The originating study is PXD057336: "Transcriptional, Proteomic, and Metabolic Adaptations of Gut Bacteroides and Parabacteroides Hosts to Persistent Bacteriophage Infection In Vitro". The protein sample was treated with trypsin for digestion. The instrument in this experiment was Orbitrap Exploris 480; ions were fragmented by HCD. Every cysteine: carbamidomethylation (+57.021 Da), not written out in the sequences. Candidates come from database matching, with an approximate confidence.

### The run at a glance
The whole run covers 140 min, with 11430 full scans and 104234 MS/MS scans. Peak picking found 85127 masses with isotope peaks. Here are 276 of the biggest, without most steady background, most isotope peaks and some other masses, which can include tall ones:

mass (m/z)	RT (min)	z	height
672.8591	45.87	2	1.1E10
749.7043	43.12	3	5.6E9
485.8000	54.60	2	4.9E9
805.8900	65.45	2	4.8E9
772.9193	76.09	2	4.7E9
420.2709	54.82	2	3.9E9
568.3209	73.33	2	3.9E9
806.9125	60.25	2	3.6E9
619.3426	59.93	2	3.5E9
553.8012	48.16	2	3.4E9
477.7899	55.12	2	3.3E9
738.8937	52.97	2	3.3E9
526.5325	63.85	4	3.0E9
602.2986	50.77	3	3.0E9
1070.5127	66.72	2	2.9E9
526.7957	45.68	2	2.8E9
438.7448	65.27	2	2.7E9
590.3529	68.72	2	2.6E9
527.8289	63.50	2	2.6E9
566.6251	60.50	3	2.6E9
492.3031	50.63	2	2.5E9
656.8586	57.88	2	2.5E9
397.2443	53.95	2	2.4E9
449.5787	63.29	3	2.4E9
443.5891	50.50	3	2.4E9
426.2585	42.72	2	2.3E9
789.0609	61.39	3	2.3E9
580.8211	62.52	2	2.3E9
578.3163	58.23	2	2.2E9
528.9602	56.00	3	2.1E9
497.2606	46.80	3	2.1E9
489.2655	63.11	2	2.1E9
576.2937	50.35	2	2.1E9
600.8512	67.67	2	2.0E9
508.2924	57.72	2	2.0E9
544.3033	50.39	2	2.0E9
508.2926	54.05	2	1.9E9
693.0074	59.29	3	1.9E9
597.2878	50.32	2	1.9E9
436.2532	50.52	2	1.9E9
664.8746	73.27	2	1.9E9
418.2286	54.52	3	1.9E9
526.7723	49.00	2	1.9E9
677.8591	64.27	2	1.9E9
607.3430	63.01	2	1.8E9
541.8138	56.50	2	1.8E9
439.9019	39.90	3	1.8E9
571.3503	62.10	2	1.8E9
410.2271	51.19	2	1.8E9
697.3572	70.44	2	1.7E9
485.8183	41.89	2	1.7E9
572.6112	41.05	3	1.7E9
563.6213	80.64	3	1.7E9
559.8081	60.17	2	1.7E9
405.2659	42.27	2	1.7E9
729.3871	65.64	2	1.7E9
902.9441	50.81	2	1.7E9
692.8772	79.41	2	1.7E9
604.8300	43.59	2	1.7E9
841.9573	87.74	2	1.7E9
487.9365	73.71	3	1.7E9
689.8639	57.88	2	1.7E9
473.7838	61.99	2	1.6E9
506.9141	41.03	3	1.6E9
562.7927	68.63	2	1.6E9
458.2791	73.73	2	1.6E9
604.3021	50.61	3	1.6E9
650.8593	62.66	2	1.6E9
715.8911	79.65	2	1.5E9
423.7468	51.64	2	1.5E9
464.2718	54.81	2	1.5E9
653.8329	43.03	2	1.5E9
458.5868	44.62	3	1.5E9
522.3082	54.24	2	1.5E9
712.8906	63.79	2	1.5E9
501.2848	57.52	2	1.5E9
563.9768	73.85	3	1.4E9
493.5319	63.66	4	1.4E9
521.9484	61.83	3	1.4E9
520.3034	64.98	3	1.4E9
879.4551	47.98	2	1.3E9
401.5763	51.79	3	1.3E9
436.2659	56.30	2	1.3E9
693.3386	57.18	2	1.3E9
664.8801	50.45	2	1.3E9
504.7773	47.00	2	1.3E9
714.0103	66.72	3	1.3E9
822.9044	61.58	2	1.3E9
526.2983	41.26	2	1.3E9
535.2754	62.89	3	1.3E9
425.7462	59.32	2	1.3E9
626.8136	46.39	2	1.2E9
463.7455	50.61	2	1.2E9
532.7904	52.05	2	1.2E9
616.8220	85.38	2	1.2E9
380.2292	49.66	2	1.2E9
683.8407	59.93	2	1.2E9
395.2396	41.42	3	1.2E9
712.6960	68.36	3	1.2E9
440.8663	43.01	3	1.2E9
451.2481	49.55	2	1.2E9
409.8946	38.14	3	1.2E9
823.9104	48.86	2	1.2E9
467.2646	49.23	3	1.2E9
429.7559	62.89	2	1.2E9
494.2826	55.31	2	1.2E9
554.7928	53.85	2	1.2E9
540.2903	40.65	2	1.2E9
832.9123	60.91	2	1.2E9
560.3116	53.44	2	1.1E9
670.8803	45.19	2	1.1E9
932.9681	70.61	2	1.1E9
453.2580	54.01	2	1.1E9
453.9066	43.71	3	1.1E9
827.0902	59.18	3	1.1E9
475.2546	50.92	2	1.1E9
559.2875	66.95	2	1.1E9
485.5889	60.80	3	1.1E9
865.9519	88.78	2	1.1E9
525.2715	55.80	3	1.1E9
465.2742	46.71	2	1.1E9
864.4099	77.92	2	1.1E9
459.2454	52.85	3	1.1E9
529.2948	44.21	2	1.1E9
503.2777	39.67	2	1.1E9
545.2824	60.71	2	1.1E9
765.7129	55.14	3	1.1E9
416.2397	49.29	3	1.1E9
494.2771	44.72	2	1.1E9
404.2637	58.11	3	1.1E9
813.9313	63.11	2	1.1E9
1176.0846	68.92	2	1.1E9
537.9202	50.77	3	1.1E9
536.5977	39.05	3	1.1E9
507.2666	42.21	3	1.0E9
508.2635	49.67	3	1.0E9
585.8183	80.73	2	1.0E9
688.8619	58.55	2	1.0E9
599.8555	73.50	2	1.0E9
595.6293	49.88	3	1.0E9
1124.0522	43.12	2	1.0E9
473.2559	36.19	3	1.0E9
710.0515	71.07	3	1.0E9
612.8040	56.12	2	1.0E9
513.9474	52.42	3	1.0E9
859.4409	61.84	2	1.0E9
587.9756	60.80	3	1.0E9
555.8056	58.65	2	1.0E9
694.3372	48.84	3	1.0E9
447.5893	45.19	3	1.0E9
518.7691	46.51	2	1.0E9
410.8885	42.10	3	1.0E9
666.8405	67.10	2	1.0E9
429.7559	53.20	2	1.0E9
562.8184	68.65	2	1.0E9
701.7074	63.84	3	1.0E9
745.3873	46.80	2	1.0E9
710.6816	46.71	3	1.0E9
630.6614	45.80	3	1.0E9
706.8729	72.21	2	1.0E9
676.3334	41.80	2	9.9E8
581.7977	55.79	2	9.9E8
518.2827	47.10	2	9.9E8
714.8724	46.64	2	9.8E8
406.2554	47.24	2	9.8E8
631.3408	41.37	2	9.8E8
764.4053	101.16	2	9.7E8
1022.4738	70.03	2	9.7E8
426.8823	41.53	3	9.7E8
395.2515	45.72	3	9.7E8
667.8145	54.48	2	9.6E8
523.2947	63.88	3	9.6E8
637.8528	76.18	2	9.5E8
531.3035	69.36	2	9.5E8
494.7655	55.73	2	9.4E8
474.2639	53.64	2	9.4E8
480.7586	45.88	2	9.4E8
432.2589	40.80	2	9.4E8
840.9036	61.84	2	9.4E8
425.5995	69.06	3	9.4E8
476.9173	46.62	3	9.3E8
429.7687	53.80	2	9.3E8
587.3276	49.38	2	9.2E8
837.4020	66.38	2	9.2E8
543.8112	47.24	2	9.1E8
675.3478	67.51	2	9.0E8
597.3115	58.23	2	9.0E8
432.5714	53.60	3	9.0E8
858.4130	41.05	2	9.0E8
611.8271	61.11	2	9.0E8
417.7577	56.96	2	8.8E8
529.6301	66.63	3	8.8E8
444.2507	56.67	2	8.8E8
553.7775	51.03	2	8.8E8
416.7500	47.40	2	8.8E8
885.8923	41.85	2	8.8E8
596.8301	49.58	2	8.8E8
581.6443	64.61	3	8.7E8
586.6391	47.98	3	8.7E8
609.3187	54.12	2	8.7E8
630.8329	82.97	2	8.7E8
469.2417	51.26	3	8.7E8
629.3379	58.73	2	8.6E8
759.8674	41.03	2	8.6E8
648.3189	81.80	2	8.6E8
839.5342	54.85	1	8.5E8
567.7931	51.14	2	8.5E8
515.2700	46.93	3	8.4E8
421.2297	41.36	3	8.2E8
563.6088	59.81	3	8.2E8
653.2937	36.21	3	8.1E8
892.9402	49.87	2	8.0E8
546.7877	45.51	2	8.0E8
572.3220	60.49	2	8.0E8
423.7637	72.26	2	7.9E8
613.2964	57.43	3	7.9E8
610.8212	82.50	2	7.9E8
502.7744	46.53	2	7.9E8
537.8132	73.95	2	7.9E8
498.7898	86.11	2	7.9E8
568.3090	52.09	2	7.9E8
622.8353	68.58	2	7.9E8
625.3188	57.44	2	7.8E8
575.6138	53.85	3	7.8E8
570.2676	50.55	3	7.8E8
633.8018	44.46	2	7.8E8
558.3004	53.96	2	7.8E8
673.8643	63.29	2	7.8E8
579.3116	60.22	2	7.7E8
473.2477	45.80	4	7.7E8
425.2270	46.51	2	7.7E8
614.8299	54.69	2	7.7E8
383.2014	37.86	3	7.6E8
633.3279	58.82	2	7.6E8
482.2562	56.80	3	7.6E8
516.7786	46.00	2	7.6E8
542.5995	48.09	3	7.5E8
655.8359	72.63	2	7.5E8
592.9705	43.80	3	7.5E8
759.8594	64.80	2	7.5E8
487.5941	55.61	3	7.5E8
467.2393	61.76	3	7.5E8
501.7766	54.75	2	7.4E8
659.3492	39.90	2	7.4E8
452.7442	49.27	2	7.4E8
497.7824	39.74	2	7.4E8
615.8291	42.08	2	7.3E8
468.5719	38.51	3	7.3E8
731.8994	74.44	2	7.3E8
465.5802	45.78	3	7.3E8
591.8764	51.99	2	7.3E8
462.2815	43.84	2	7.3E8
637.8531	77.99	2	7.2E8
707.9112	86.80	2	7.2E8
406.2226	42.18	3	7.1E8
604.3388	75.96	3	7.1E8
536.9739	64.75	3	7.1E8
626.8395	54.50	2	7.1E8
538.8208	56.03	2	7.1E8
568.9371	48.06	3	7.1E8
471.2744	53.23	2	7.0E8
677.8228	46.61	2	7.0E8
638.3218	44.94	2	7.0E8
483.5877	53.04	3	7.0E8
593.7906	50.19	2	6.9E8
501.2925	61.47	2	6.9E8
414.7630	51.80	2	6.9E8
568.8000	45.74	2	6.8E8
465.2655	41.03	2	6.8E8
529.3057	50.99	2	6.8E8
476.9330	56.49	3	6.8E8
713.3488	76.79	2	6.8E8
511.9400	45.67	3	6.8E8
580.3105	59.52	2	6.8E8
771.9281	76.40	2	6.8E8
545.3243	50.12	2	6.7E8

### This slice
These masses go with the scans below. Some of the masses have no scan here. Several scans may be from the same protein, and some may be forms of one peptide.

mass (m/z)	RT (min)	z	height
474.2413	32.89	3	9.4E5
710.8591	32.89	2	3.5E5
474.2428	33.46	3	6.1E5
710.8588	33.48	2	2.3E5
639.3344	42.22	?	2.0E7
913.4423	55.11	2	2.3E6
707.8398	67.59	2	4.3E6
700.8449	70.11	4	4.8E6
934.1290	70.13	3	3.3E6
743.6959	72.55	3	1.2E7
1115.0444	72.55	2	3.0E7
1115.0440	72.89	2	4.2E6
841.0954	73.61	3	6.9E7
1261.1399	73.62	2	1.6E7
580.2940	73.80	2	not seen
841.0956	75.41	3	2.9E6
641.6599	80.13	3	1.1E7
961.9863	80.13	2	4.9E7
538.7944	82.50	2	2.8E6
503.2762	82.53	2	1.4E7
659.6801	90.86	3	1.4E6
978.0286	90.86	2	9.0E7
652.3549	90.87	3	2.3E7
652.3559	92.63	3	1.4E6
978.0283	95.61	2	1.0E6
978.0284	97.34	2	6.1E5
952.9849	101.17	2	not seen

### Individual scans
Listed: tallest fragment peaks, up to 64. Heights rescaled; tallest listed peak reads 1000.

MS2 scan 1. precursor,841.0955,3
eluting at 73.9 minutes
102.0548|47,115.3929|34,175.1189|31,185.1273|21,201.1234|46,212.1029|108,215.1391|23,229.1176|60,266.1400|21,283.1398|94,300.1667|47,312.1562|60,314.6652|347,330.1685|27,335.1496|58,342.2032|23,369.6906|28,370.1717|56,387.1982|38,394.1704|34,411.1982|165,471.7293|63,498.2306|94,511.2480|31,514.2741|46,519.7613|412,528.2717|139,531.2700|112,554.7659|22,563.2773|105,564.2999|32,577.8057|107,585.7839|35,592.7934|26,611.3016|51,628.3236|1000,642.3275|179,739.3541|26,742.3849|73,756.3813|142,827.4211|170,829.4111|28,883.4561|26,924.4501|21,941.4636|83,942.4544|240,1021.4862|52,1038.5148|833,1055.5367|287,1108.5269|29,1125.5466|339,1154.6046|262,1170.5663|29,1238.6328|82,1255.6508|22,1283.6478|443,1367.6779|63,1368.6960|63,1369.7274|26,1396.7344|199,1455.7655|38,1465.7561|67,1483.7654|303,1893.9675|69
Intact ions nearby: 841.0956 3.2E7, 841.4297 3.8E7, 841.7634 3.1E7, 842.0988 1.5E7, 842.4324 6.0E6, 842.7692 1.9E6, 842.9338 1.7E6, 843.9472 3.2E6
Annotation: 102.05: imm. E | 175.12: y1 | 185.13: b2 | 201.12: int IS | 212.10: int PN | 229.12: int EV | 266.14: y4²⁺ | 283.14: int PNA | 312.16: int EIS-H2O | 314.67: y5²⁺ | 330.17: int EIS | 335.15: y2 | 342.20: int LVE | 370.17: int SPNA | 411.20: int PNAQ | 471.73: b8²⁺ | 511.25: y9-NH3²⁺ | 519.76: y9²⁺ | 528.27: b9²⁺ | 531.27: y4 | 554.77: y10-NH3²⁺ | 563.28: y10²⁺ | 577.81: b10²⁺ | 611.30: y5-NH3 | 628.32: y5 | 642.33: b11²⁺ | 739.35: y6-NH3 | 742.38: b13²⁺ | 756.38: y6 | 827.42: b7 | 883.46: b16²⁺ | 924.45: b8-H2O | 941.46: y8 | 942.45: b8 | 1021.49: y9-NH3 | 1038.51: y9 | 1055.54: b9 | 1108.53: y10-NH3 | 1125.55: y10 | 1154.60: b10 | 1238.63: y11 | 1255.65: a11 | 1283.65: b11 | 1367.68: y12 | 1396.73: b12 | 1455.77: a13 | 1465.76: b13-H2O | 1483.77: b13 | 1893.97: b17
Candidates, best first:
- LAEEREVDLVEISPNAQPPVCR - 99%

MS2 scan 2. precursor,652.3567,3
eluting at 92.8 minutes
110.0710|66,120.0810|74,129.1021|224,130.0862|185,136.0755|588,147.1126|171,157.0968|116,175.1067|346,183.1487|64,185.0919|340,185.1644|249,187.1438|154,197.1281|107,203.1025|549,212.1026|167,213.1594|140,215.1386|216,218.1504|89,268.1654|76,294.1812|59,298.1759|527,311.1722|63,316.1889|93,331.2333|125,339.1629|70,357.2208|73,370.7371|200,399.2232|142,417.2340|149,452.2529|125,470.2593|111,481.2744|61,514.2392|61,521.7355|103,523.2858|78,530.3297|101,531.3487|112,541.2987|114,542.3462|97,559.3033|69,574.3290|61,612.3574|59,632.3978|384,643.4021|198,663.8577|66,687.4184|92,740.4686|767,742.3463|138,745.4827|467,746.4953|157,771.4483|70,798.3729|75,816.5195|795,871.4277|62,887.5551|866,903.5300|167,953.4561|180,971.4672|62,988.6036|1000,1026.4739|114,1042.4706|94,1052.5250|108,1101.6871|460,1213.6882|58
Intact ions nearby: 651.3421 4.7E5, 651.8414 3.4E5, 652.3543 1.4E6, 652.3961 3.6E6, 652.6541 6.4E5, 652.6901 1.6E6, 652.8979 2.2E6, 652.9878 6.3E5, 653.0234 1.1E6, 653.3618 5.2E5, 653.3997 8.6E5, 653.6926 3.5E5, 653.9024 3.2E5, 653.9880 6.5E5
Annotation: 129.10: y1-H2O | 130.09: y1-NH3 | 136.08: imm. Y | 147.11: y1 | 185.16: a2 | 213.16: b2 | 311.17: int PNV | 331.23: y3 | 370.74: y7²⁺ | 481.27: int PIAQA | 530.33: y5 | 740.47: y7 | 903.53: y8 | 953.46: b9 | 1052.53: b10 | 1213.69: y11
Candidates, best first:
- IVGDEVEPNVYPIAQALK - 99%
Likely interfering peptide: TTLTAAITTVLAK, 2+, precursor 652.39. Ions: 203.10: b2 | 218.15: y2 | 316.19: b3 | 417.23: b4 | 531.35: y5 | 632.40: y6 | 745.48: y7 | 816.52: y8 | 887.56: y9 | 988.60: y10 | 1101.69: y11

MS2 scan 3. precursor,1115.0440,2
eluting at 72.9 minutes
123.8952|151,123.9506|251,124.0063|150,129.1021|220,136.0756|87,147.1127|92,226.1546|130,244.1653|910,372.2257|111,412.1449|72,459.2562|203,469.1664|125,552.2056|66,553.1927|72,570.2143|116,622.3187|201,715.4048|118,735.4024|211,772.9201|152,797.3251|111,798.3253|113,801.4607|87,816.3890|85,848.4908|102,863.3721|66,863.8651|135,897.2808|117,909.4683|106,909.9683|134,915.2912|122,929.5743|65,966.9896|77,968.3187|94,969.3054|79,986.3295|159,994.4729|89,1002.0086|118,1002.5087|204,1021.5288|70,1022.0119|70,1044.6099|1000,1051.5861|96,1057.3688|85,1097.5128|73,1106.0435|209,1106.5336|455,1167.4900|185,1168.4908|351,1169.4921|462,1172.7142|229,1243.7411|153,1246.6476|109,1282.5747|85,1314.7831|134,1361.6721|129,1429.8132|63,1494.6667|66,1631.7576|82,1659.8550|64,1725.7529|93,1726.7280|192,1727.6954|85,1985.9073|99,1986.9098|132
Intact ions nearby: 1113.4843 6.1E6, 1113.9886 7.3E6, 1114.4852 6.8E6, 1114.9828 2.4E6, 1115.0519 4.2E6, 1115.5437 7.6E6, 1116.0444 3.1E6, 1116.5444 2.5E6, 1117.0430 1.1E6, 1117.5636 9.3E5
Annotation: 129.10: y1-H2O | 136.08: imm. Y | 147.11: y1 | 816.39: y7-NH3 | 1106.04: prec-H2O²⁺ | 1106.53: prec-NH3²⁺ | 1246.65: y11 | 1361.67: y12
Candidates, best first:
- TPYETYLN[+0.9840]GLDKQEIANMK - 60%

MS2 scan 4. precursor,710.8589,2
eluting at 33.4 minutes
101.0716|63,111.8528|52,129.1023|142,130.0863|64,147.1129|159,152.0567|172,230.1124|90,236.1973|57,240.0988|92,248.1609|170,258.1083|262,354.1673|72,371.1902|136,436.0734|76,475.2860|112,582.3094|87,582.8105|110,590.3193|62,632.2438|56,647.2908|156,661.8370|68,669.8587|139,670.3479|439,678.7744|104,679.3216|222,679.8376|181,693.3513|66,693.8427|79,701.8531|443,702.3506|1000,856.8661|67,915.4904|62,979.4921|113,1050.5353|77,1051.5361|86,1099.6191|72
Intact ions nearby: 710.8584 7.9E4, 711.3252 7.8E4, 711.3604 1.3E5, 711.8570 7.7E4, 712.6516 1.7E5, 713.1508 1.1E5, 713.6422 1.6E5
Annotation: 101.07: a1 | 129.10: y1-H2O | 130.09: y1-NH3 | 147.11: y1 | 230.11: a2 | 240.10: b2-H2O | 248.16: y2 | 258.11: b2 | 354.17: b3-NH3 | 371.19: b3 | 475.29: y4 | 582.31: y10²⁺ | 582.81: y10²⁺ M+1 | 590.32: y5 | 701.85: prec-H2O²⁺ | 702.35: prec-NH3²⁺ | 915.49: y8-CH4SO | 979.49: y8 | 1050.54: y9 | 1051.54: y9 M+1 | 1099.62: y10-CH4SO
Candidates, best first:
- QEIANM[+15.9949]KDVQTK - 99%

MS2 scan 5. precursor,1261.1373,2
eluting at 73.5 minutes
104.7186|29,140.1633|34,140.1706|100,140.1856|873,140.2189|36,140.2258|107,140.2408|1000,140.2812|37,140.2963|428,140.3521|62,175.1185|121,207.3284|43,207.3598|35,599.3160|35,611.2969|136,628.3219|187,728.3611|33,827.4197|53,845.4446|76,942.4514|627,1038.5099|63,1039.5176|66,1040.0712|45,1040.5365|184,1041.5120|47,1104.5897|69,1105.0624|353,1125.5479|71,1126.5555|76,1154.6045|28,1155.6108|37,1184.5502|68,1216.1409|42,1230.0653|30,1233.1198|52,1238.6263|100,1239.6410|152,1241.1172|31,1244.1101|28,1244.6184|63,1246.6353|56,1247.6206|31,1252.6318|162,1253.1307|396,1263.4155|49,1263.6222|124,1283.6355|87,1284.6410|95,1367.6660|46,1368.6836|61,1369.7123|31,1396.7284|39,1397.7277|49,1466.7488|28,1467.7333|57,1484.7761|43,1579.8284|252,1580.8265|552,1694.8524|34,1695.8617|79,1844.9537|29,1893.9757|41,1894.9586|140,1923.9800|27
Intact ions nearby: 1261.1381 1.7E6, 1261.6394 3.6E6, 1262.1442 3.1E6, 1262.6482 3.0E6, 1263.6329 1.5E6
The same neutral mass as scan 1, in a different charge state and at about the same time. Recurring here: that scan's b12, b17, y1, y5, y9, y10, y11 and y12.
Annotation: 175.12: y1 | 599.32: b5 | 611.30: y5-NH3 | 628.32: y5 | 728.36: b6 | 827.42: b7 | 942.45: b8 | 1038.51: y9 | 1039.52: y9 M+1 | 1125.55: y10 | 1126.56: y10 M+1 | 1154.60: b10 | 1155.61: b10 M+1 | 1238.63: y11 | 1252.63: prec-NH3²⁺ | 1253.13: prec-NH3²⁺ M+1 | 1283.64: b11 | 1284.64: b11 M+1 | 1367.67: y12 | 1396.73: b12 | 1397.73: b12 M+1 | 1466.75: y13 | 1579.83: y14 | 1580.83: b14 | 1694.85: b15 | 1893.98: b17
Candidates, best first:
- LAEEREVDLVEISPNAQPPVCR - 99%

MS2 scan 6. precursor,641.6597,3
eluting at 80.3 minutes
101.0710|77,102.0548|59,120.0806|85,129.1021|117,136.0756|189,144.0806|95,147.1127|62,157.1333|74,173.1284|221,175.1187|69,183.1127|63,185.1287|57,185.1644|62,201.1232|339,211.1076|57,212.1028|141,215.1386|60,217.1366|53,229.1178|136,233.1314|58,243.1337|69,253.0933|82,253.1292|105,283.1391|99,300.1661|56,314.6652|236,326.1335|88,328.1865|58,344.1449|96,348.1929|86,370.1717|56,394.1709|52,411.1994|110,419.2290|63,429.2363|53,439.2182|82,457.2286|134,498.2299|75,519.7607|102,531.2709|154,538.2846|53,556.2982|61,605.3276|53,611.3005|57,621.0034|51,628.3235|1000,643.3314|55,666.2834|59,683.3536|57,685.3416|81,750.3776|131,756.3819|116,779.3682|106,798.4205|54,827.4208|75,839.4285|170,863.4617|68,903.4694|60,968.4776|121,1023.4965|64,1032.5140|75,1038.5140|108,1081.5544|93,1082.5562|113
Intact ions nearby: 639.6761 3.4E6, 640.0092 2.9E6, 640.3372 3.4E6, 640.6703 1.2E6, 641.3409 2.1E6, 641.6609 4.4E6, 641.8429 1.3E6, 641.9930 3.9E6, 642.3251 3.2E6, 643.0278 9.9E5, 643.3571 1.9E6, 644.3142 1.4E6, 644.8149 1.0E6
Compared with scan 5, the neutral mass is about 598.30 Da lighter. Shared peaks include scan 5's y1, y5 and y9. Shifted by that mass: scan 5's b7 to 229.12 (b2 here), b8 to 344.14 (b3 here), b10 to 556.30 (b5 here), b11 to 685.34 (b6 here), b12 to 798.42 (b7 here).
Annotation: 101.07: imm. Q | 102.05: a1 | 175.12: y1 | 201.12: a2 | 211.11: b2-H2O | 212.10: int PN | 215.14: int EI-CO | 229.12: b2 | 243.13: int EI | 283.14: int PNA | 314.67: y5²⁺ | 326.13: b3-H2O | 328.19: int VDL | 344.14: b3 | 370.17: int SPNA | 411.20: int PNAQ | 429.24: a4 | 439.22: b4-H2O | 457.23: b4 | 519.76: y9²⁺ | 531.27: y4 | 538.28: b5-H2O | 556.30: b5 | 611.30: y5-NH3 | 628.32: y5 | 685.34: b6 | 756.38: y6 | 798.42: b7 | 827.42: y7 | 1038.51: y9
Candidates, best first:
- EVDLVEISPNAQPPVCR - 99%
Likely interfering peptide: DHGLENLIEGELRPGM[+15.9949]K, 3+, precursor 641.99. Ions: 147.11: y1 | 253.09: b2 | 666.28: b6 | 779.37: b7 | 903.47: y8 | 1032.51: y9

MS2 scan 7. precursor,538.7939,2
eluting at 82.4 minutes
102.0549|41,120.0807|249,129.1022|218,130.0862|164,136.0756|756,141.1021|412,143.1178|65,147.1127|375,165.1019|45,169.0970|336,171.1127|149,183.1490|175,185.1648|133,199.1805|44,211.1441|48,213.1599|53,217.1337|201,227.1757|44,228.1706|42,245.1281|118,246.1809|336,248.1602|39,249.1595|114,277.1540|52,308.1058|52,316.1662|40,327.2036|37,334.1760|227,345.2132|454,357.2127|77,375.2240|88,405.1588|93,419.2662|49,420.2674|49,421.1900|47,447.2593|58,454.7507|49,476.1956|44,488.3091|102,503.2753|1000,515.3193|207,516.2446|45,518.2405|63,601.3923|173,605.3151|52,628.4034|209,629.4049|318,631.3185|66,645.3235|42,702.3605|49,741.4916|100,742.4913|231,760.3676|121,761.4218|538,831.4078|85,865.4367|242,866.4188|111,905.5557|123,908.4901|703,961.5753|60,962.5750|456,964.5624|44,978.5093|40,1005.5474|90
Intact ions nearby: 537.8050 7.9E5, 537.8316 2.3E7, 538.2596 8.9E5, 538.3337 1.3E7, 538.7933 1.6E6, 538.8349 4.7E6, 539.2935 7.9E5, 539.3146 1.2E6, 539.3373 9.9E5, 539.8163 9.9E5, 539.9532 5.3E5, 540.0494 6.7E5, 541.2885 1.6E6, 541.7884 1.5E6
Annotation: 102.05: imm. E | 120.08: imm. F | 129.10: y1-H2O | 130.09: y1-NH3 | 141.10: a2 | 147.11: y1 | 169.10: b2 | 199.18: int LL-CO | 217.13: int PF-CO | 227.18: int LL | 228.17: y2-H2O | 245.13: int PF | 246.18: y2 | 308.11: int FC | 316.17: b3 | 357.21: y3-H2O | 375.22: y3 | 405.16: int PFC | 421.19: int FCL | 454.75: y7²⁺ | 476.20: b4 | 488.31: y4 | 503.28: y8²⁺ | 516.24: int CLLE | 518.24: int PFCL | 601.39: y5 | 702.36: b6 | 760.37: int PFCLLE | 761.42: y6 | 831.41: b7 | 908.49: y7 | 1005.55: y8
Candidates, best first:
- APFCLLEVK - 99%

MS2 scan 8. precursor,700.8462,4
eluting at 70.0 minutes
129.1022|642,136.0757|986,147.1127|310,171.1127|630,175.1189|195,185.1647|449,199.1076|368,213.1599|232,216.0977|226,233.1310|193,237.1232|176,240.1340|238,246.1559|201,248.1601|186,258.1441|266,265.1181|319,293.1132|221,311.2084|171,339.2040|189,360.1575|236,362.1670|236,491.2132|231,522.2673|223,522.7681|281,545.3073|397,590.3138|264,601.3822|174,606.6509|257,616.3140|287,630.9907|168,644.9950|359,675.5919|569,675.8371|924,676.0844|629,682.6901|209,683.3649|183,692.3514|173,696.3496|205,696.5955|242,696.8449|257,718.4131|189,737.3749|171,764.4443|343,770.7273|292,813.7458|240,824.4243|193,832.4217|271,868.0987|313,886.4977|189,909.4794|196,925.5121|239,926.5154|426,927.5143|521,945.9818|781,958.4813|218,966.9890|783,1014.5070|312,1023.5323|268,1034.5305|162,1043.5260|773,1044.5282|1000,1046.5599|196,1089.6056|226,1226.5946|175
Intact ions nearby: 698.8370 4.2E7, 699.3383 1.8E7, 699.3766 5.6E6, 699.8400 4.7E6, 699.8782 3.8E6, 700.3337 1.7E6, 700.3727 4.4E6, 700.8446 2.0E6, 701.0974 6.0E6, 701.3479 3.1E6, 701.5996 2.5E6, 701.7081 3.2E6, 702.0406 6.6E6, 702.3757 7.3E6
Relative to scan 4, this peptide measures about 1379.65 Da heavier. The peaks in common include that scan's y1, y2 and y5.
Annotation: 129.10: y1-H2O | 136.08: imm. Y | 147.11: y1 | 171.11: a2 | 199.11: b2 | 248.16: y2 | 362.17: b3 | 491.21: b4 | 590.31: y5 | 606.65: y16³⁺ | 645.00: y17³⁺ | 682.69: y18³⁺ | 696.35: prec-H2O⁴⁺ | 696.60: prec-NH3⁴⁺ | 696.84: prec-NH3⁴⁺ M+1 | 718.41: y6 | 770.73: y20³⁺ | 813.75: y21³⁺ | 824.42: y14²⁺ | 832.42: y7-NH3 | 868.10: y22³⁺ | 909.48: y16²⁺ | 958.48: y17-NH3²⁺ | 966.99: y17²⁺ | 1023.53: y18²⁺ | 1034.53: y9
Candidates, best first:
- TPYETYLN[+0.9840]GLDKQEIANMKDVQTK - 98%

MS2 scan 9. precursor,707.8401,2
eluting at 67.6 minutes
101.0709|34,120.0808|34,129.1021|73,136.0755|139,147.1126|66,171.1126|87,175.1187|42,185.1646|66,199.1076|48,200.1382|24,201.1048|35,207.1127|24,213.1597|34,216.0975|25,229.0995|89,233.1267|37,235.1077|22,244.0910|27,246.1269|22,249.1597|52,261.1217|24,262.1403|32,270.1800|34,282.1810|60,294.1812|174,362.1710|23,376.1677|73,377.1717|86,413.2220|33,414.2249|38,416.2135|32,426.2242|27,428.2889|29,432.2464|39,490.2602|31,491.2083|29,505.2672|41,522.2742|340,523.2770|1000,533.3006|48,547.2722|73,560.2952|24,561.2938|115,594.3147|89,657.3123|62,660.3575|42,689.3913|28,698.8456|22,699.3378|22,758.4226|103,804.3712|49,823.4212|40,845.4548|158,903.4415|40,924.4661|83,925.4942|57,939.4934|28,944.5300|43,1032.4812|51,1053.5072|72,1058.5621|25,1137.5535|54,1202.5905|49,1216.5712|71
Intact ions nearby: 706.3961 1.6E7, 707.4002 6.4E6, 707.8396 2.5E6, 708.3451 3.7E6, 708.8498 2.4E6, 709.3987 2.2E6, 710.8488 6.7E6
Compared with scan 8, the neutral mass is about 1385.69 Da lighter. The peaks in common include that scan's b2, b3, b4 and y1.
Annotation: 129.10: y1-H2O | 136.08: imm. Y | 147.11: y1 | 171.11: a2 | 199.11: b2 | 262.14: y2 | 362.17: b3 | 432.25: y4 | 491.21: b4 | 547.27: y5 | 657.31: y11²⁺ | 660.36: y6 | 823.42: y7 | 924.47: y8 | 1053.51: y9 | 1216.57: y10
Candidates, best first:
- TPYETYLN[+0.9840]GLDK - 99%

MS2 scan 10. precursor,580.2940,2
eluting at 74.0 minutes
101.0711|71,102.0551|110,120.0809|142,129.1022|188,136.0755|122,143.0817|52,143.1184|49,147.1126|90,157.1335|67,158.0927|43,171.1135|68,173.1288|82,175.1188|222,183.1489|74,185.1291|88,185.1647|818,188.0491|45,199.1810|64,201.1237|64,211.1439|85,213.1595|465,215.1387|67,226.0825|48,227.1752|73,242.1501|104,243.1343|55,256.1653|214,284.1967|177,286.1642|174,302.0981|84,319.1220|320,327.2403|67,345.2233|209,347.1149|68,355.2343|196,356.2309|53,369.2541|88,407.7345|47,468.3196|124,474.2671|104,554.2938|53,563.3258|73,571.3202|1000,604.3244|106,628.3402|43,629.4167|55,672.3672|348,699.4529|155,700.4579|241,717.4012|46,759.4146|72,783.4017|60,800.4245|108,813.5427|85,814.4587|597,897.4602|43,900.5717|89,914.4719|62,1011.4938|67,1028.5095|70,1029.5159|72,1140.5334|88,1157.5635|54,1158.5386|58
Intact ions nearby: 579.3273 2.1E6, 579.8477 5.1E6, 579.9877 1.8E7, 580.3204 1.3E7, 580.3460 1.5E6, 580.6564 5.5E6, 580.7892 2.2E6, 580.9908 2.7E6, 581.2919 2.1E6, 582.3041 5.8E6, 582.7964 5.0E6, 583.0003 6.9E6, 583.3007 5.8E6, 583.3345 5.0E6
Annotation: none
Candidates, best first: no confident match
Part of the spectrum fits: IVAALLENNQTPEGIR, 3+, precursor 579.99. Ions: 175.12: y1 | 213.16: b2 | 284.20: b3 | 345.22: y3 | 355.23: b4 | 468.32: b5 | 474.27: y4 | 571.32: y5 | 672.37: y6 | 800.42: y7 | 914.47: y8 | 1028.51: y9

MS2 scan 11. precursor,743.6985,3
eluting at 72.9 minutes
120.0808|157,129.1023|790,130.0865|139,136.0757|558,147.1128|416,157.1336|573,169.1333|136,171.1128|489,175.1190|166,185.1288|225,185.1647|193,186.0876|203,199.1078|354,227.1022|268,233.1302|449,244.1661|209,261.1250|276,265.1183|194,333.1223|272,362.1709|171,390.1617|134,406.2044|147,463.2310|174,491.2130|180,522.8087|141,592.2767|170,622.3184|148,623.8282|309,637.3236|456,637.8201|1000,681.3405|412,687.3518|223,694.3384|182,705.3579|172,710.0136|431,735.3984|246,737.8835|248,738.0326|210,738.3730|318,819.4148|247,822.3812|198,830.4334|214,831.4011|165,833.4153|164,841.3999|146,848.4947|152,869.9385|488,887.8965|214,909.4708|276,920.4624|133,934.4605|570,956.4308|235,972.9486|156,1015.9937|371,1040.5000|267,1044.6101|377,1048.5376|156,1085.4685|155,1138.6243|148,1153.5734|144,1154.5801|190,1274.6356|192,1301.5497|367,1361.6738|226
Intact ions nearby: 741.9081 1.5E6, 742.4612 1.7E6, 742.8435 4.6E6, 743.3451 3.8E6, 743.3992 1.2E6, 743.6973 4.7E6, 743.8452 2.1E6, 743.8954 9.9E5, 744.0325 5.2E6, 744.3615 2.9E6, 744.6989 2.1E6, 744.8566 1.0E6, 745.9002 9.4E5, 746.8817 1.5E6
Against scan 8, this peptide measures about 571.28 Da lighter. The peaks in common include scan 8's b2, b3, b4 and y1. Shifted by that mass, divided by the ion's charge: that scan's y16²⁺ to 623.83 (y11²⁺ here), y17²⁺ to 681.34 (y12²⁺ here), y18²⁺ to 737.88 (y13²⁺ here).
Annotation: 129.10: y1-H2O | 130.09: y1-NH3 | 136.08: imm. Y | 147.11: y1 | 171.11: a2 | 199.11: b2 | 261.13: y2-NH3 | 362.17: b3 | 463.23: y4 | 491.21: b4 | 623.83: y11²⁺ | 681.34: y12²⁺ | 687.35: y6-H2O | 705.36: y6 | 710.01: y18³⁺ | 737.88: y13²⁺ | 819.41: y14²⁺ | 833.42: y7 | 869.94: y15²⁺ | 934.46: y16²⁺ | 1015.99: y17²⁺ | 1361.67: y12
Candidates, best first:
- TPYETYLN[+0.9840]GLDKQEIANMK - 98%

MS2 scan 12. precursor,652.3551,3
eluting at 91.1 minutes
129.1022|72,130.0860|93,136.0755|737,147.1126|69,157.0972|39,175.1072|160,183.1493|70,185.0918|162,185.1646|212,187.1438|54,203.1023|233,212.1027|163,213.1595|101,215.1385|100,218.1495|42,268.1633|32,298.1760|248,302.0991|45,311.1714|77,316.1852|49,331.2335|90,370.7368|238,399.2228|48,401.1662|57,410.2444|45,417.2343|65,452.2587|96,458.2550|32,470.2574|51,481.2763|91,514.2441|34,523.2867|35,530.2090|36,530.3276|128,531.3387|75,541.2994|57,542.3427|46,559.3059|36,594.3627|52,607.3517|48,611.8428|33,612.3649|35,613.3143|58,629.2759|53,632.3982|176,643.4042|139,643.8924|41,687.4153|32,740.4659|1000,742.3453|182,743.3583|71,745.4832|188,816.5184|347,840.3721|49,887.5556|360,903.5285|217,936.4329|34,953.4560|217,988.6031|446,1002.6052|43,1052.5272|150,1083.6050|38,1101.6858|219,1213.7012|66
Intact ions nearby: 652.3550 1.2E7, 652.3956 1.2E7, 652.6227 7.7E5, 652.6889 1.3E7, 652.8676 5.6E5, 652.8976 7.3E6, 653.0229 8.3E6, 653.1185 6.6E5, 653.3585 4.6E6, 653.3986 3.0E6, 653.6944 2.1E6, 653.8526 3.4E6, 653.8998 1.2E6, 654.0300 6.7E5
Same precursor as scan 2, but 2 min earlier. Shared peaks include scan 2's b10, y1, y3, y5, y7, y7²⁺, y8 and y11.
Annotation: 129.10: y1-H2O | 130.09: y1-NH3 | 136.08: imm. Y | 147.11: y1 | 157.10: int VG | 185.16: a2 | 212.10: int PN | 213.16: b2 | 302.10: int GDE | 311.17: int PNV | 331.23: y3 | 370.74: y7²⁺ | 401.17: int VGDE | 481.28: int PIAQA | 514.24: b5 | 530.33: y5 | 594.36: int PIAQAL | 607.35: y11²⁺ | 613.31: b6 | 643.40: y6 | 740.47: y7 | 903.53: y8 | 936.43: b9-NH3 | 953.46: b9 | 1002.61: y9 | 1052.53: b10 | 1213.70: y11
Candidates, best first:
- IVGDEVEPNVYPIAQALK - 98%
Likely interfering peptide: TTLTAAITTVLAK, 2+, precursor 652.39. Ions: 203.10: b2 | 218.15: y2 | 316.19: b3 | 417.23: b4 | 559.31: b6 | 632.40: y6 | 745.48: y7 | 816.52: y8 | 887.56: y9 | 988.60: y10 | 1101.69: y11

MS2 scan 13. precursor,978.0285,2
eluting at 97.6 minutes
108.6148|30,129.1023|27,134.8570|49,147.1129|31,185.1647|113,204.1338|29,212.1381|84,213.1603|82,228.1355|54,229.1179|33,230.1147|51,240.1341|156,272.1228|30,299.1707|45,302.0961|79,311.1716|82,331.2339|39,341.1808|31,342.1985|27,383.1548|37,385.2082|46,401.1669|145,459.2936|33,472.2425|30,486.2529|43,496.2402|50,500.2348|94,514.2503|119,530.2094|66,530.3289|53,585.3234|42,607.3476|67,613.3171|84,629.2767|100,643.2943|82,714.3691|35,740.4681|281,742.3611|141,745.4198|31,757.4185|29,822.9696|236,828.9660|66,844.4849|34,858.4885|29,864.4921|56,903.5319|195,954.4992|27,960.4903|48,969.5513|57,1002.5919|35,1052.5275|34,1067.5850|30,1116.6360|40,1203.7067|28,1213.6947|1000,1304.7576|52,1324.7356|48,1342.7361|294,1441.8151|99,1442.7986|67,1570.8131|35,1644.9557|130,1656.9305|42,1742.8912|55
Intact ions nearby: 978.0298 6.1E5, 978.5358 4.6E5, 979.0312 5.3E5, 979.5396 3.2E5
The same neutral mass as scan 12, in a different charge state, but 6 min later. Shared peaks include scan 12's y1, y3, y5, y7, y8, y9, y11 and y11²⁺.
Annotation: 129.10: y1-H2O | 147.11: y1 | 185.16: a2 | 213.16: b2 | 229.12: int EV | 272.12: int VGD | 302.10: int GDE | 311.17: int PNV | 331.23: y3 | 385.21: b4 | 401.17: int VGDE | 459.29: y4 | 486.25: a5 | 496.24: b5-H2O | 514.25: b5 | 530.33: y5 | 585.32: a6 | 607.35: y11²⁺ | 613.32: b6 | 714.37: a7 | 740.47: y7 | 742.36: b7 | 903.53: y8 | 1002.59: y9 | 1052.53: b10 | 1116.64: y10 | 1213.69: y11 | 1324.74: y12-H2O | 1342.74: y12 | 1441.82: y13 | 1742.89: y16
Candidates, best first:
- IVGDEVEPNVYPIAQALK - 99%

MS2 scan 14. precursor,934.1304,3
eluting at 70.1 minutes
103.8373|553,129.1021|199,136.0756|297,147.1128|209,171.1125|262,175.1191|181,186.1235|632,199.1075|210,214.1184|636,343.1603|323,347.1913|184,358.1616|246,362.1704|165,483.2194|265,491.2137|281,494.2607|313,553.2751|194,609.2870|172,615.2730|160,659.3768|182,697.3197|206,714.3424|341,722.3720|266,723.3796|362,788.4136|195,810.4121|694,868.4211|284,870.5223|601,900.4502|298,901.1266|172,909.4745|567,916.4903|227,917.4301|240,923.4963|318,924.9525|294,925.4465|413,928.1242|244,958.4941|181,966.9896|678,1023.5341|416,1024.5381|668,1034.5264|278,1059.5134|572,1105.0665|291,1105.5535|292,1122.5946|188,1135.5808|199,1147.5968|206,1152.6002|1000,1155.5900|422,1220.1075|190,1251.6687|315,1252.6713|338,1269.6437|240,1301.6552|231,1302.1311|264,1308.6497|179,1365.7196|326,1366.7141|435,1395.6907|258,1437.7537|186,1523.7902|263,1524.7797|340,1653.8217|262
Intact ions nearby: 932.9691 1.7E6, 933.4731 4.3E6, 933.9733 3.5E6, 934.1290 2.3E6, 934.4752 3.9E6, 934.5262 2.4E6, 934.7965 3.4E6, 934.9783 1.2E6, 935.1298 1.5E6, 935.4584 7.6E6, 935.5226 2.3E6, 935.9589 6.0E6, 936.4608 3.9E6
Same neutral mass as scan 8, in a different charge state and at about the same time. The peaks in common include scan 8's b2, b3, b4, y1, y9, y16²⁺, y17²⁺ and y18²⁺.
Annotation: 129.10: y1-H2O | 136.08: imm. Y | 147.11: y1 | 171.11: a2 | 199.11: b2 | 343.16: int DVQ | 362.17: b3 | 491.21: b4 | 868.42: b7 | 900.45: y23³⁺ | 909.47: y16²⁺ | 928.12: prec-H2O³⁺ | 966.99: y17²⁺ | 1023.53: y18²⁺ | 1034.53: y9 | 1105.07: y19²⁺ | 1147.60: y10 | 1155.59: y20²⁺ | 1220.11: y21²⁺ | 1301.66: y22²⁺
Candidates, best first:
- TPYETYLN[+0.9840]GLDKQEIANMKDVQTK - 90%

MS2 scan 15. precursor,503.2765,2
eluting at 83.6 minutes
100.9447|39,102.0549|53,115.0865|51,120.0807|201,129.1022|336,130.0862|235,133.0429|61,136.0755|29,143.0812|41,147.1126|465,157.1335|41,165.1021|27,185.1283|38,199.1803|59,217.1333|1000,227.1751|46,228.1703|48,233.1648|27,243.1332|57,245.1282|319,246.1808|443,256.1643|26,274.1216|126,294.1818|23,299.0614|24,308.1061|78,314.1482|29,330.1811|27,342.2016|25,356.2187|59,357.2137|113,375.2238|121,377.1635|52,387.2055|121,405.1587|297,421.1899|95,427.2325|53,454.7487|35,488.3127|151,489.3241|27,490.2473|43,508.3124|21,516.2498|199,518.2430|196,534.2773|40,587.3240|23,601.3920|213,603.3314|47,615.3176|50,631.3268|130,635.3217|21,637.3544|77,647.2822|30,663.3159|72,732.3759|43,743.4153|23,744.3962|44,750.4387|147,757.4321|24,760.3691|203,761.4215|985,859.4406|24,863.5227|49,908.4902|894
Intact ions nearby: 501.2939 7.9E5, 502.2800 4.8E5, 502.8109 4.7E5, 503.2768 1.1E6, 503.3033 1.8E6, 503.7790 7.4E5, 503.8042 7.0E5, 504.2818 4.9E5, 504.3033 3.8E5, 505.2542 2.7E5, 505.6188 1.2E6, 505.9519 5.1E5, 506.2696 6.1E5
Compared with scan 7, the neutral mass is about 71.03 Da lighter. The two peak together, so the shorter may have broken off the longer in the ion source. Recurring here: that scan's y1, y2, y3, y4, y5, y6, y7 and y7²⁺. Shifted by that mass: that scan's b3 to 245.13 (b2 here), b4 to 405.16 (b3 here), b6 to 631.33 (b5 here), b7 to 760.37 (b6 here).
Annotation: 102.05: imm. E | 120.08: imm. F | 129.10: y1-H2O | 130.09: y1-NH3 | 133.04: imm. C(cam) | 147.11: y1 | 199.18: int LL-CO | 217.13: a2 | 227.18: int LL | 228.17: y2-H2O | 243.13: int LE | 245.13: b2 | 246.18: y2 | 274.12: int CL | 308.11: int FC | 342.20: int LEV | 356.22: int LLE | 357.21: y3-H2O | 375.22: y3 | 377.16: a3 | 387.21: int CLL | 405.16: b3 | 421.19: int FCL | 454.75: y7²⁺ | 488.31: y4 | 490.25: a4 | 516.25: int CLLE | 518.24: b4 | 534.28: int FCLL | 601.39: y5 | 603.33: a5 | 631.33: b5 | 732.38: a6 | 743.42: y6-H2O | 744.40: y6-NH3 | 760.37: b6 | 761.42: y6 | 859.44: b7 | 908.49: y7
Candidates, best first:
- PFCLLEVK - 99%

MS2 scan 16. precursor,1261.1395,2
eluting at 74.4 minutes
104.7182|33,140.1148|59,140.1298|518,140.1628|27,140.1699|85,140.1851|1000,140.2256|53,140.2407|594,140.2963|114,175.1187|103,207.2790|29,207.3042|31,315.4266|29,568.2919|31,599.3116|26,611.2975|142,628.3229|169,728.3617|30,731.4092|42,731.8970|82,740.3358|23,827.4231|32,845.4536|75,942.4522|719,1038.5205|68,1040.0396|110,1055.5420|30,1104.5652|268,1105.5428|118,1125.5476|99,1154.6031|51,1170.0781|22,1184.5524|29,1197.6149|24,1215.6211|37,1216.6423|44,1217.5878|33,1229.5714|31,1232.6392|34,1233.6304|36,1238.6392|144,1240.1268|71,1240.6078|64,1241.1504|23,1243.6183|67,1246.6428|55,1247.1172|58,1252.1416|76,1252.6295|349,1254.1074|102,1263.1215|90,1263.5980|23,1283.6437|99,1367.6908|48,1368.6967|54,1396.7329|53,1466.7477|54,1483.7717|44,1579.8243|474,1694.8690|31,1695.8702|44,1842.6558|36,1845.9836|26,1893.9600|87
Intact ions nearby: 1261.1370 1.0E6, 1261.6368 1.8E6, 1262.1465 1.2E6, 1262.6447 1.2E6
The same neutral mass as scan 1, in a different charge state and at about the same time. Recurring here: that scan's b13, b17, y1, y5, y9, y10, y11 and y12.
Annotation: 175.12: y1 | 599.31: b5 | 611.30: y5-NH3 | 628.32: y5 | 728.36: b6 | 827.42: b7 | 942.45: b8 | 1038.52: y9 | 1040.04: y18²⁺ | 1055.54: b9 | 1104.57: y19²⁺ | 1125.55: y10 | 1154.60: b10 | 1238.64: y11 | 1252.14: prec-H2O²⁺ | 1252.63: prec-NH3²⁺ | 1283.64: b11 | 1367.69: y12 | 1368.70: y12 M+1 | 1396.73: b12 | 1466.75: y13 | 1483.77: b13 | 1579.82: y14 | 1694.87: b15 | 1695.87: b15 M+1 | 1893.96: b17
Candidates, best first:
- LAEEREVDLVEISPNAQPPVCR - 99%

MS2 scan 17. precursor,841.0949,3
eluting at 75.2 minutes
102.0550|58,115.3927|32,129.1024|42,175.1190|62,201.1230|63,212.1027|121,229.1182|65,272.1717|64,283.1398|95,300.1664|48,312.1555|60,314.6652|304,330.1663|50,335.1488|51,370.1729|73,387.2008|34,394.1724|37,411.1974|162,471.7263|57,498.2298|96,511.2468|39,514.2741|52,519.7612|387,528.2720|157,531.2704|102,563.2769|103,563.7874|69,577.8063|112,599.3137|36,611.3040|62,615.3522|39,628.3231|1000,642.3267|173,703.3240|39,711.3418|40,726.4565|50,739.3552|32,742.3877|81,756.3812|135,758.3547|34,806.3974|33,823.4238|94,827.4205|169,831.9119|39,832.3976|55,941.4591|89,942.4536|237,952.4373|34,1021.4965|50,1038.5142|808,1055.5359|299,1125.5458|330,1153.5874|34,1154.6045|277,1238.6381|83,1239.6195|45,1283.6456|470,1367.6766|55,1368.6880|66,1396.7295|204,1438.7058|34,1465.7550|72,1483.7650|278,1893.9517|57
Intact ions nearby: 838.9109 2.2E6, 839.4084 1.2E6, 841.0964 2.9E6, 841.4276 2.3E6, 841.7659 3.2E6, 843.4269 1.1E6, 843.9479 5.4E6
Same neutral mass as scan 16, in a different charge state. Recurring here: that scan's b13, b17, y1, y5, y9, y10, y11 and y12.
Annotation: 102.06: imm. E | 175.12: y1 | 201.12: int IS | 212.10: int PN | 229.12: int EV | 283.14: int PNA | 312.16: int EIS-H2O | 314.67: y5²⁺ | 330.17: int EIS | 335.15: y2 | 370.17: int SPNA | 411.20: int PNAQ | 471.73: b8²⁺ | 511.25: y9-NH3²⁺ | 519.76: y9²⁺ | 528.27: b9²⁺ | 531.27: y4 | 563.28: y10²⁺ | 577.81: b10²⁺ | 599.31: b5 | 628.32: y5 | 642.33: b11²⁺ | 739.36: y6-NH3 | 742.39: b13²⁺ | 756.38: y6 | 827.42: b7 | 941.46: y8 | 942.45: b8 | 1021.50: y9-NH3 | 1038.51: y9 | 1055.54: b9 | 1125.55: y10 | 1154.60: b10 | 1238.64: y11 | 1283.65: b11 | 1367.68: y12 | 1368.69: y12 M+1 | 1396.73: b12 | 1465.76: b13-H2O | 1483.77: b13 | 1893.95: b17
Candidates, best first:
- LAEEREVDLVEISPNAQPPVCR - 99%

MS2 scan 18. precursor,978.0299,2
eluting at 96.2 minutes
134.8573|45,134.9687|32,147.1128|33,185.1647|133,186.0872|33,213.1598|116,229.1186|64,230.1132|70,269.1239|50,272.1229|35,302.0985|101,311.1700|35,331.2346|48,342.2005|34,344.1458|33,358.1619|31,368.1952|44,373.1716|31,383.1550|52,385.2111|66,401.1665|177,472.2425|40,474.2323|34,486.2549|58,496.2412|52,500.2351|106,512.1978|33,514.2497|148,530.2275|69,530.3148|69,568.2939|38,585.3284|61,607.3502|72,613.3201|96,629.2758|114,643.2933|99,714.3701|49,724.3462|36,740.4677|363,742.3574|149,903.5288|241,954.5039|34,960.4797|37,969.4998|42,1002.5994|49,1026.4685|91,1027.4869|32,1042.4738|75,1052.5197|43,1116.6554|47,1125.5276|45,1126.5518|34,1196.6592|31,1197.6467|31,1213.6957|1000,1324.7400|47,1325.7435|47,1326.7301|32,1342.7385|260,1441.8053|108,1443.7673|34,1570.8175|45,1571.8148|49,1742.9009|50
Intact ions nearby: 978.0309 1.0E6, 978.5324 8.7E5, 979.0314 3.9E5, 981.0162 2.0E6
Same neutral mass as scan 12, at another charge, but 5 min later. The peaks in common include scan 12's b10, y1, y3, y7, y8, y9, y11 and y11²⁺.
Annotation: 147.11: y1 | 185.16: a2 | 213.16: b2 | 229.12: int EV | 272.12: int VGD | 302.10: int GDE | 311.17: int PNV | 331.23: y3 | 344.15: int DEV | 358.16: int EVE | 385.21: b4 | 401.17: int VGDE | 474.23: int PNVY | 486.25: a5 | 496.24: b5-H2O | 514.25: b5 | 585.33: a6 | 607.35: y11²⁺ | 613.32: b6 | 714.37: a7 | 724.35: b7-H2O | 740.47: y7 | 742.36: b7 | 903.53: y8 | 1002.60: y9 | 1052.52: b10 | 1196.66: y11-NH3 | 1213.70: y11 | 1342.74: y12 | 1441.81: y13 | 1742.90: y16
Candidates, best first:
- IVGDEVEPNVYPIAQALK - 99%

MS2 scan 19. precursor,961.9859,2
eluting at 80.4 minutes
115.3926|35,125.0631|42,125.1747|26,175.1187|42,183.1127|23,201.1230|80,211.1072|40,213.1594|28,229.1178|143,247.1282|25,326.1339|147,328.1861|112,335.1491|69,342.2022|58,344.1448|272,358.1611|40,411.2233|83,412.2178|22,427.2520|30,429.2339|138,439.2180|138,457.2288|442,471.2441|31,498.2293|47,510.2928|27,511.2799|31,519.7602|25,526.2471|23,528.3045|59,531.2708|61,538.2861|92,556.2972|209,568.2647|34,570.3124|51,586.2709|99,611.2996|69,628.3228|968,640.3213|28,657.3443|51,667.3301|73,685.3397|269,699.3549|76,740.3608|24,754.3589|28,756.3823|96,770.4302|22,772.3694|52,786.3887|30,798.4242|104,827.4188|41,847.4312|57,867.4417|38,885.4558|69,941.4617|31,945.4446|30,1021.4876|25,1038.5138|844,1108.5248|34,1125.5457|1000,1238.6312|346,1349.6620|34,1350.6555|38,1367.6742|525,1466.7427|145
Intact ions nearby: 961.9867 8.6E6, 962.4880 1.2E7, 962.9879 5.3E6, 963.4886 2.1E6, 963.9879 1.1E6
The same neutral mass as scan 6, at another charge and at about the same time. Recurring here: scan 6's b7, y1, y4, y5, y6, y7, y9 and y9²⁺.
Annotation: 175.12: y1 | 201.12: a2 | 211.11: b2-H2O | 213.16: int LV | 229.12: b2 | 326.13: b3-H2O | 328.19: int VDL | 335.15: y2 | 342.20: int LVE | 344.14: b3 | 412.22: int ISPN | 427.25: int VDLV | 429.23: a4 | 439.22: b4-H2O | 457.23: b4 | 519.76: y9²⁺ | 528.30: a5 | 531.27: y4 | 538.29: b5-H2O | 556.30: b5 | 611.30: y5-NH3 | 628.32: y5 | 657.34: a6 | 667.33: b6-H2O | 685.34: b6 | 756.38: y6 | 770.43: a7 | 798.42: b7 | 827.42: y7 | 867.44: b8-H2O | 885.46: b8 | 941.46: y8 | 1021.49: y9-NH3 | 1038.51: y9 | 1108.52: y10-NH3 | 1125.55: y10 | 1238.63: y11 | 1349.66: y12-H2O | 1350.66: y12-NH3 | 1367.67: y12 | 1466.74: y13
Candidates, best first:
- EVDLVEISPNAQPPVCR - 99%

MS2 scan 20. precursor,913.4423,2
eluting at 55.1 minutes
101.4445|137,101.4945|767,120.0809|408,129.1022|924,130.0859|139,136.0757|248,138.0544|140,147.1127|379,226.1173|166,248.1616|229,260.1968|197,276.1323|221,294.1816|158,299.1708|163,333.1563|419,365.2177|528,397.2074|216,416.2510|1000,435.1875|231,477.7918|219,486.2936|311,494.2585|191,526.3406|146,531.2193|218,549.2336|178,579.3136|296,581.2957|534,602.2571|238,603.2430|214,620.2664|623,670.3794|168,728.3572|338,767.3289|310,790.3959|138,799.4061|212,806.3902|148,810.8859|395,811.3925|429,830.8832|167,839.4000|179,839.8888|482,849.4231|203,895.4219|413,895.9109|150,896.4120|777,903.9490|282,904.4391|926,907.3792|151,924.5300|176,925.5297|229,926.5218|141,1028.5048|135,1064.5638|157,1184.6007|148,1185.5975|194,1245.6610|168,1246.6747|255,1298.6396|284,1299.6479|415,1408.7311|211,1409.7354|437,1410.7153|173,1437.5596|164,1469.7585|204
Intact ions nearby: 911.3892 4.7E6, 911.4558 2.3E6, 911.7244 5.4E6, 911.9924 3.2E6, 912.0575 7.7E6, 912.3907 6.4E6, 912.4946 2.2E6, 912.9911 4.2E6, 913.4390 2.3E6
Annotation: 120.08: imm. F | 129.10: y1-H2O | 130.09: y1-NH3 | 136.08: imm. Y | 147.11: y1 | 260.20: y2 | 581.30: y9-H2O²⁺ | 810.89: y13²⁺ | 811.39: y13²⁺ M+1 | 830.88: b14-H2O²⁺ | 839.40: y14²⁺ | 839.89: b14²⁺ | 1064.56: y8 | 1437.56: b12
Candidates, best first:
- FGPQTDDHDYNFKLK as its M+1 isotope - 70%

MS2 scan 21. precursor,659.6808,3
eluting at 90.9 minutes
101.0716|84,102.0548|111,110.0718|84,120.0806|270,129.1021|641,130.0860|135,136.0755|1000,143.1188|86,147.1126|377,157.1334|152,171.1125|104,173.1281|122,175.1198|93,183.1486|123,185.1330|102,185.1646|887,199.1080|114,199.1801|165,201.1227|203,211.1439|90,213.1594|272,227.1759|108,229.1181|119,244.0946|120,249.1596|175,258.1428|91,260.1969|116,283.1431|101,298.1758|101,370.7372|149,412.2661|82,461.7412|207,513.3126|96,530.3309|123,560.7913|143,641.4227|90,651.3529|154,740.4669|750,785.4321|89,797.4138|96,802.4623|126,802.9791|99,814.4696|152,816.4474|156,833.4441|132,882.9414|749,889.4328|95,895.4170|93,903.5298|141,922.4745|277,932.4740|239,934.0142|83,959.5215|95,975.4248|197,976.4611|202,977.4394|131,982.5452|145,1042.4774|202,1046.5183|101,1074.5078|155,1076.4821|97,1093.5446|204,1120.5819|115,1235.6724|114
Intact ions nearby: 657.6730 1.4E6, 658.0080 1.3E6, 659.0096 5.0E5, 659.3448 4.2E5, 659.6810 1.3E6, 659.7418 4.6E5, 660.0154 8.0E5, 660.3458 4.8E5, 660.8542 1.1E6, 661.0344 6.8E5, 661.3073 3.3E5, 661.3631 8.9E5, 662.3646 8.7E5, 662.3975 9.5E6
Annotation: 101.07: imm. Q | 102.05: imm. E | 129.10: y1-H2O | 130.09: y1-NH3 | 136.08: imm. Y | 147.11: y1 | 183.15: int PI-CO | 185.16: a2 | 201.12: int VE-CO | 211.14: int PI | 213.16: b2 | 229.12: int VE | 260.20: y2 | 370.74: y7²⁺ | 530.33: y5 | 740.47: y7 | 882.94: y16²⁺ | 903.53: y8 | 932.47: y17²⁺ | 1046.52: a10 | 1074.51: b10
Candidates, best first:
- IVGDEVEPNVYPIAQALK + a sodium ion in place of a proton (+21.982 Da) (site open) - 40%

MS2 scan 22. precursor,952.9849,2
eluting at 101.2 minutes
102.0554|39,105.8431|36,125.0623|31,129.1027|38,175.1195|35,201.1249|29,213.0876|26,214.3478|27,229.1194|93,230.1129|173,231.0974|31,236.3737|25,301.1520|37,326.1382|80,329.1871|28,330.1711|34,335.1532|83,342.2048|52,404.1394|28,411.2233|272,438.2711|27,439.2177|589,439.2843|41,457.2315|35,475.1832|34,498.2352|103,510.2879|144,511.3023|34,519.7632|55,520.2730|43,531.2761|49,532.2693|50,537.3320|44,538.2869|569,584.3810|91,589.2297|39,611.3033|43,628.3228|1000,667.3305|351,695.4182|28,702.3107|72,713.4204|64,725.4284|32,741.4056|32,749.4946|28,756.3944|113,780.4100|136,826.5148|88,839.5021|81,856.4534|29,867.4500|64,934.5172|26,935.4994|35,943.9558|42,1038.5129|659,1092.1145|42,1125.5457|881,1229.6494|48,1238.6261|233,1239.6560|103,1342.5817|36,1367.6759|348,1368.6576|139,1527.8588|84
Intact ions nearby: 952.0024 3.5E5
Compared with scan 19, the neutral mass is about 18.00 Da lighter. The peaks in common include scan 19's y4, y5, y6, y9, y9²⁺, y10, y11 and y12. Shifted by that mass: that scan's b3 to 326.14, b4 to 439.22, b5 to 538.29, b6 to 667.33, b7 to 780.41.
Annotation: 102.06: a1 | 175.12: y1 | 201.12: a2 | 229.12: b2 | 326.14: b3 | 335.15: y2 | 342.20: int LVE | 411.22: a4 | 439.22: b4 | 519.76: y9²⁺ | 520.27: b5-H2O | 531.28: y4 | 538.29: b5 | 611.30: y5-NH3 | 628.32: y5 | 667.33: b6 | 756.39: y6 | 780.41: b7 | 867.45: b8 | 1038.51: y9 | 1125.55: y10 | 1238.63: y11 | 1367.68: y12
Candidates, best first:
- EVD[-18.0106]LVEISPNAQPPVCR - 70%

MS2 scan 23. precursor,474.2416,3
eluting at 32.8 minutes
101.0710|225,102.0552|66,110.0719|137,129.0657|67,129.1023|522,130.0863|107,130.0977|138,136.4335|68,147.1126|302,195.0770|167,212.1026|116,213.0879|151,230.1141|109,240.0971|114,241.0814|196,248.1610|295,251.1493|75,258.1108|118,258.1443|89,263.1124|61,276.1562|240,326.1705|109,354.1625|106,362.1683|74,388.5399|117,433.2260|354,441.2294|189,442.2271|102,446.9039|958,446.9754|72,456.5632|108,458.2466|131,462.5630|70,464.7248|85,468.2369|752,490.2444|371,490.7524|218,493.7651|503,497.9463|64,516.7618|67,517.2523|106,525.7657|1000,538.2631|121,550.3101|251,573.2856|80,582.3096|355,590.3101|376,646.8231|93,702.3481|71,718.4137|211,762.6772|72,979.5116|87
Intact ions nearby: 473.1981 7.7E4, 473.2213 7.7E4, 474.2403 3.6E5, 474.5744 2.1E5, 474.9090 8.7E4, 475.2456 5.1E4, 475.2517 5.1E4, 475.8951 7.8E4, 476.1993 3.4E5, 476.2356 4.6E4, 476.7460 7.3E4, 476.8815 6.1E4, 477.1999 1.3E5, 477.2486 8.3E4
Same neutral mass as scan 4, in a different charge state. The peaks in common include that scan's b2, y1, y2, y5 and y10²⁺.
Annotation: 101.07: a1 | 102.06: imm. E | 129.10: y1-H2O | 130.09: y1-NH3 | 147.11: y1 | 230.11: a2 | 240.10: b2-H2O | 241.08: b2-NH3 | 248.16: y2 | 258.11: b2 | 354.16: b3-NH3 | 388.54: y10³⁺ | 433.23: y7²⁺ | 442.23: b4 | 458.25: y8-CH4SO²⁺ | 468.24: prec-H2O³⁺ | 490.24: y8²⁺ | 493.77: y9-CH4SO²⁺ | 516.76: y9-H2O²⁺ | 517.25: y9-NH3²⁺ | 525.77: y9²⁺ | 538.26: b5-H2O | 550.31: y10-CH4SO²⁺ | 573.29: y5-NH3 | 582.31: y10²⁺ | 590.31: y5 | 646.82: y11²⁺ | 718.41: y6
Candidates, best first:
- QEIANM[+15.9949]KDVQTK - 99%

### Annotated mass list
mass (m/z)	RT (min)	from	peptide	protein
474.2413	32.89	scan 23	QEIANM[+15.9949]KDVQTK	Uncharacterized protein (A0A412XW09)
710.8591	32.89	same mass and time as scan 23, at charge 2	QEIANM[+15.9949]KDVQTK	Uncharacterized protein (A0A412XW09)
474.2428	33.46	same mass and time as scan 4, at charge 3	QEIANM[+15.9949]KDVQTK	Uncharacterized protein (A0A412XW09)
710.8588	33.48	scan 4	QEIANM[+15.9949]KDVQTK	Uncharacterized protein (A0A412XW09)
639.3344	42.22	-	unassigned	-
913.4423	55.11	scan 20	FGPQTDDHDYNFKLK as its M+1 isotope (uncertain)	infC, if the peptide is right
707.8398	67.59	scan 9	TPYETYLN[+0.9840]GLDK	Uncharacterized protein (A0A412XW09)
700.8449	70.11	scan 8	TPYETYLN[+0.9840]GLDKQEIANMKDVQTK	Uncharacterized protein (A0A412XW09)
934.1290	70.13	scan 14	TPYETYLN[+0.9840]GLDKQEIANMKDVQTK	Uncharacterized protein (A0A412XW09)
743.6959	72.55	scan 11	TPYETYLN[+0.9840]GLDKQEIANMK	Uncharacterized protein (A0A412XW09)
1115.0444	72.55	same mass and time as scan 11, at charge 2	TPYETYLN[+0.9840]GLDKQEIANMK	Uncharacterized protein (A0A412XW09)
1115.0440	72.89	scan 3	TPYETYLN[+0.9840]GLDKQEIANMK (uncertain)	Uncharacterized protein (A0A412XW09), if the peptide is right
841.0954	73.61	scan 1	LAEEREVDLVEISPNAQPPVCR	infC
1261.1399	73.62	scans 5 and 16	LAEEREVDLVEISPNAQPPVCR	infC
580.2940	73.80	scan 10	unassigned	-
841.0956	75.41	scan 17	LAEEREVDLVEISPNAQPPVCR	infC
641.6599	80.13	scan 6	EVDLVEISPNAQPPVCR	infC
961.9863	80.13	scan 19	EVDLVEISPNAQPPVCR	infC
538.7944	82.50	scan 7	APFCLLEVK	Uncharacterized protein (A0A412XW09)
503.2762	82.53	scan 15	PFCLLEVK	Uncharacterized protein (A0A412XW09)
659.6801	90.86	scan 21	IVGDEVEPNVYPIAQALK plus a sodium ion in place of a proton (+21.982 Da), site not determined (only a guess)	infC, if the peptide is right
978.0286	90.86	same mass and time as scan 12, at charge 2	IVGDEVEPNVYPIAQALK	infC
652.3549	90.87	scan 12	IVGDEVEPNVYPIAQALK	infC
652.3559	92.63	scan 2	IVGDEVEPNVYPIAQALK	infC
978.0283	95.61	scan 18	IVGDEVEPNVYPIAQALK	infC
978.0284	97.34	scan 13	IVGDEVEPNVYPIAQALK	infC
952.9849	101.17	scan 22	EVD[-18.0106]LVEISPNAQPPVCR (uncertain)	infC, if the peptide is right

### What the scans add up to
- Scans 1, 2, 5, 6, 12, 13, 16, 17, 18 and 19: 3 peptides of Translation initiation factor IF-3 (infC, A0A6N2RVD3, Bacteroides intestinalis). These scans cover residues 38-77 of its 213 residues. Scans 20, 21 and 22 may belong here too.
- Scans 4, 7, 8, 9, 11, 14, 15 and 23: 6 peptides of Uncharacterized protein (DWW10_19995, A0A412XW09, Bacteroides intestinalis). These scans cover residues 173-205 of its 228 residues. Scan 3 may belong here too.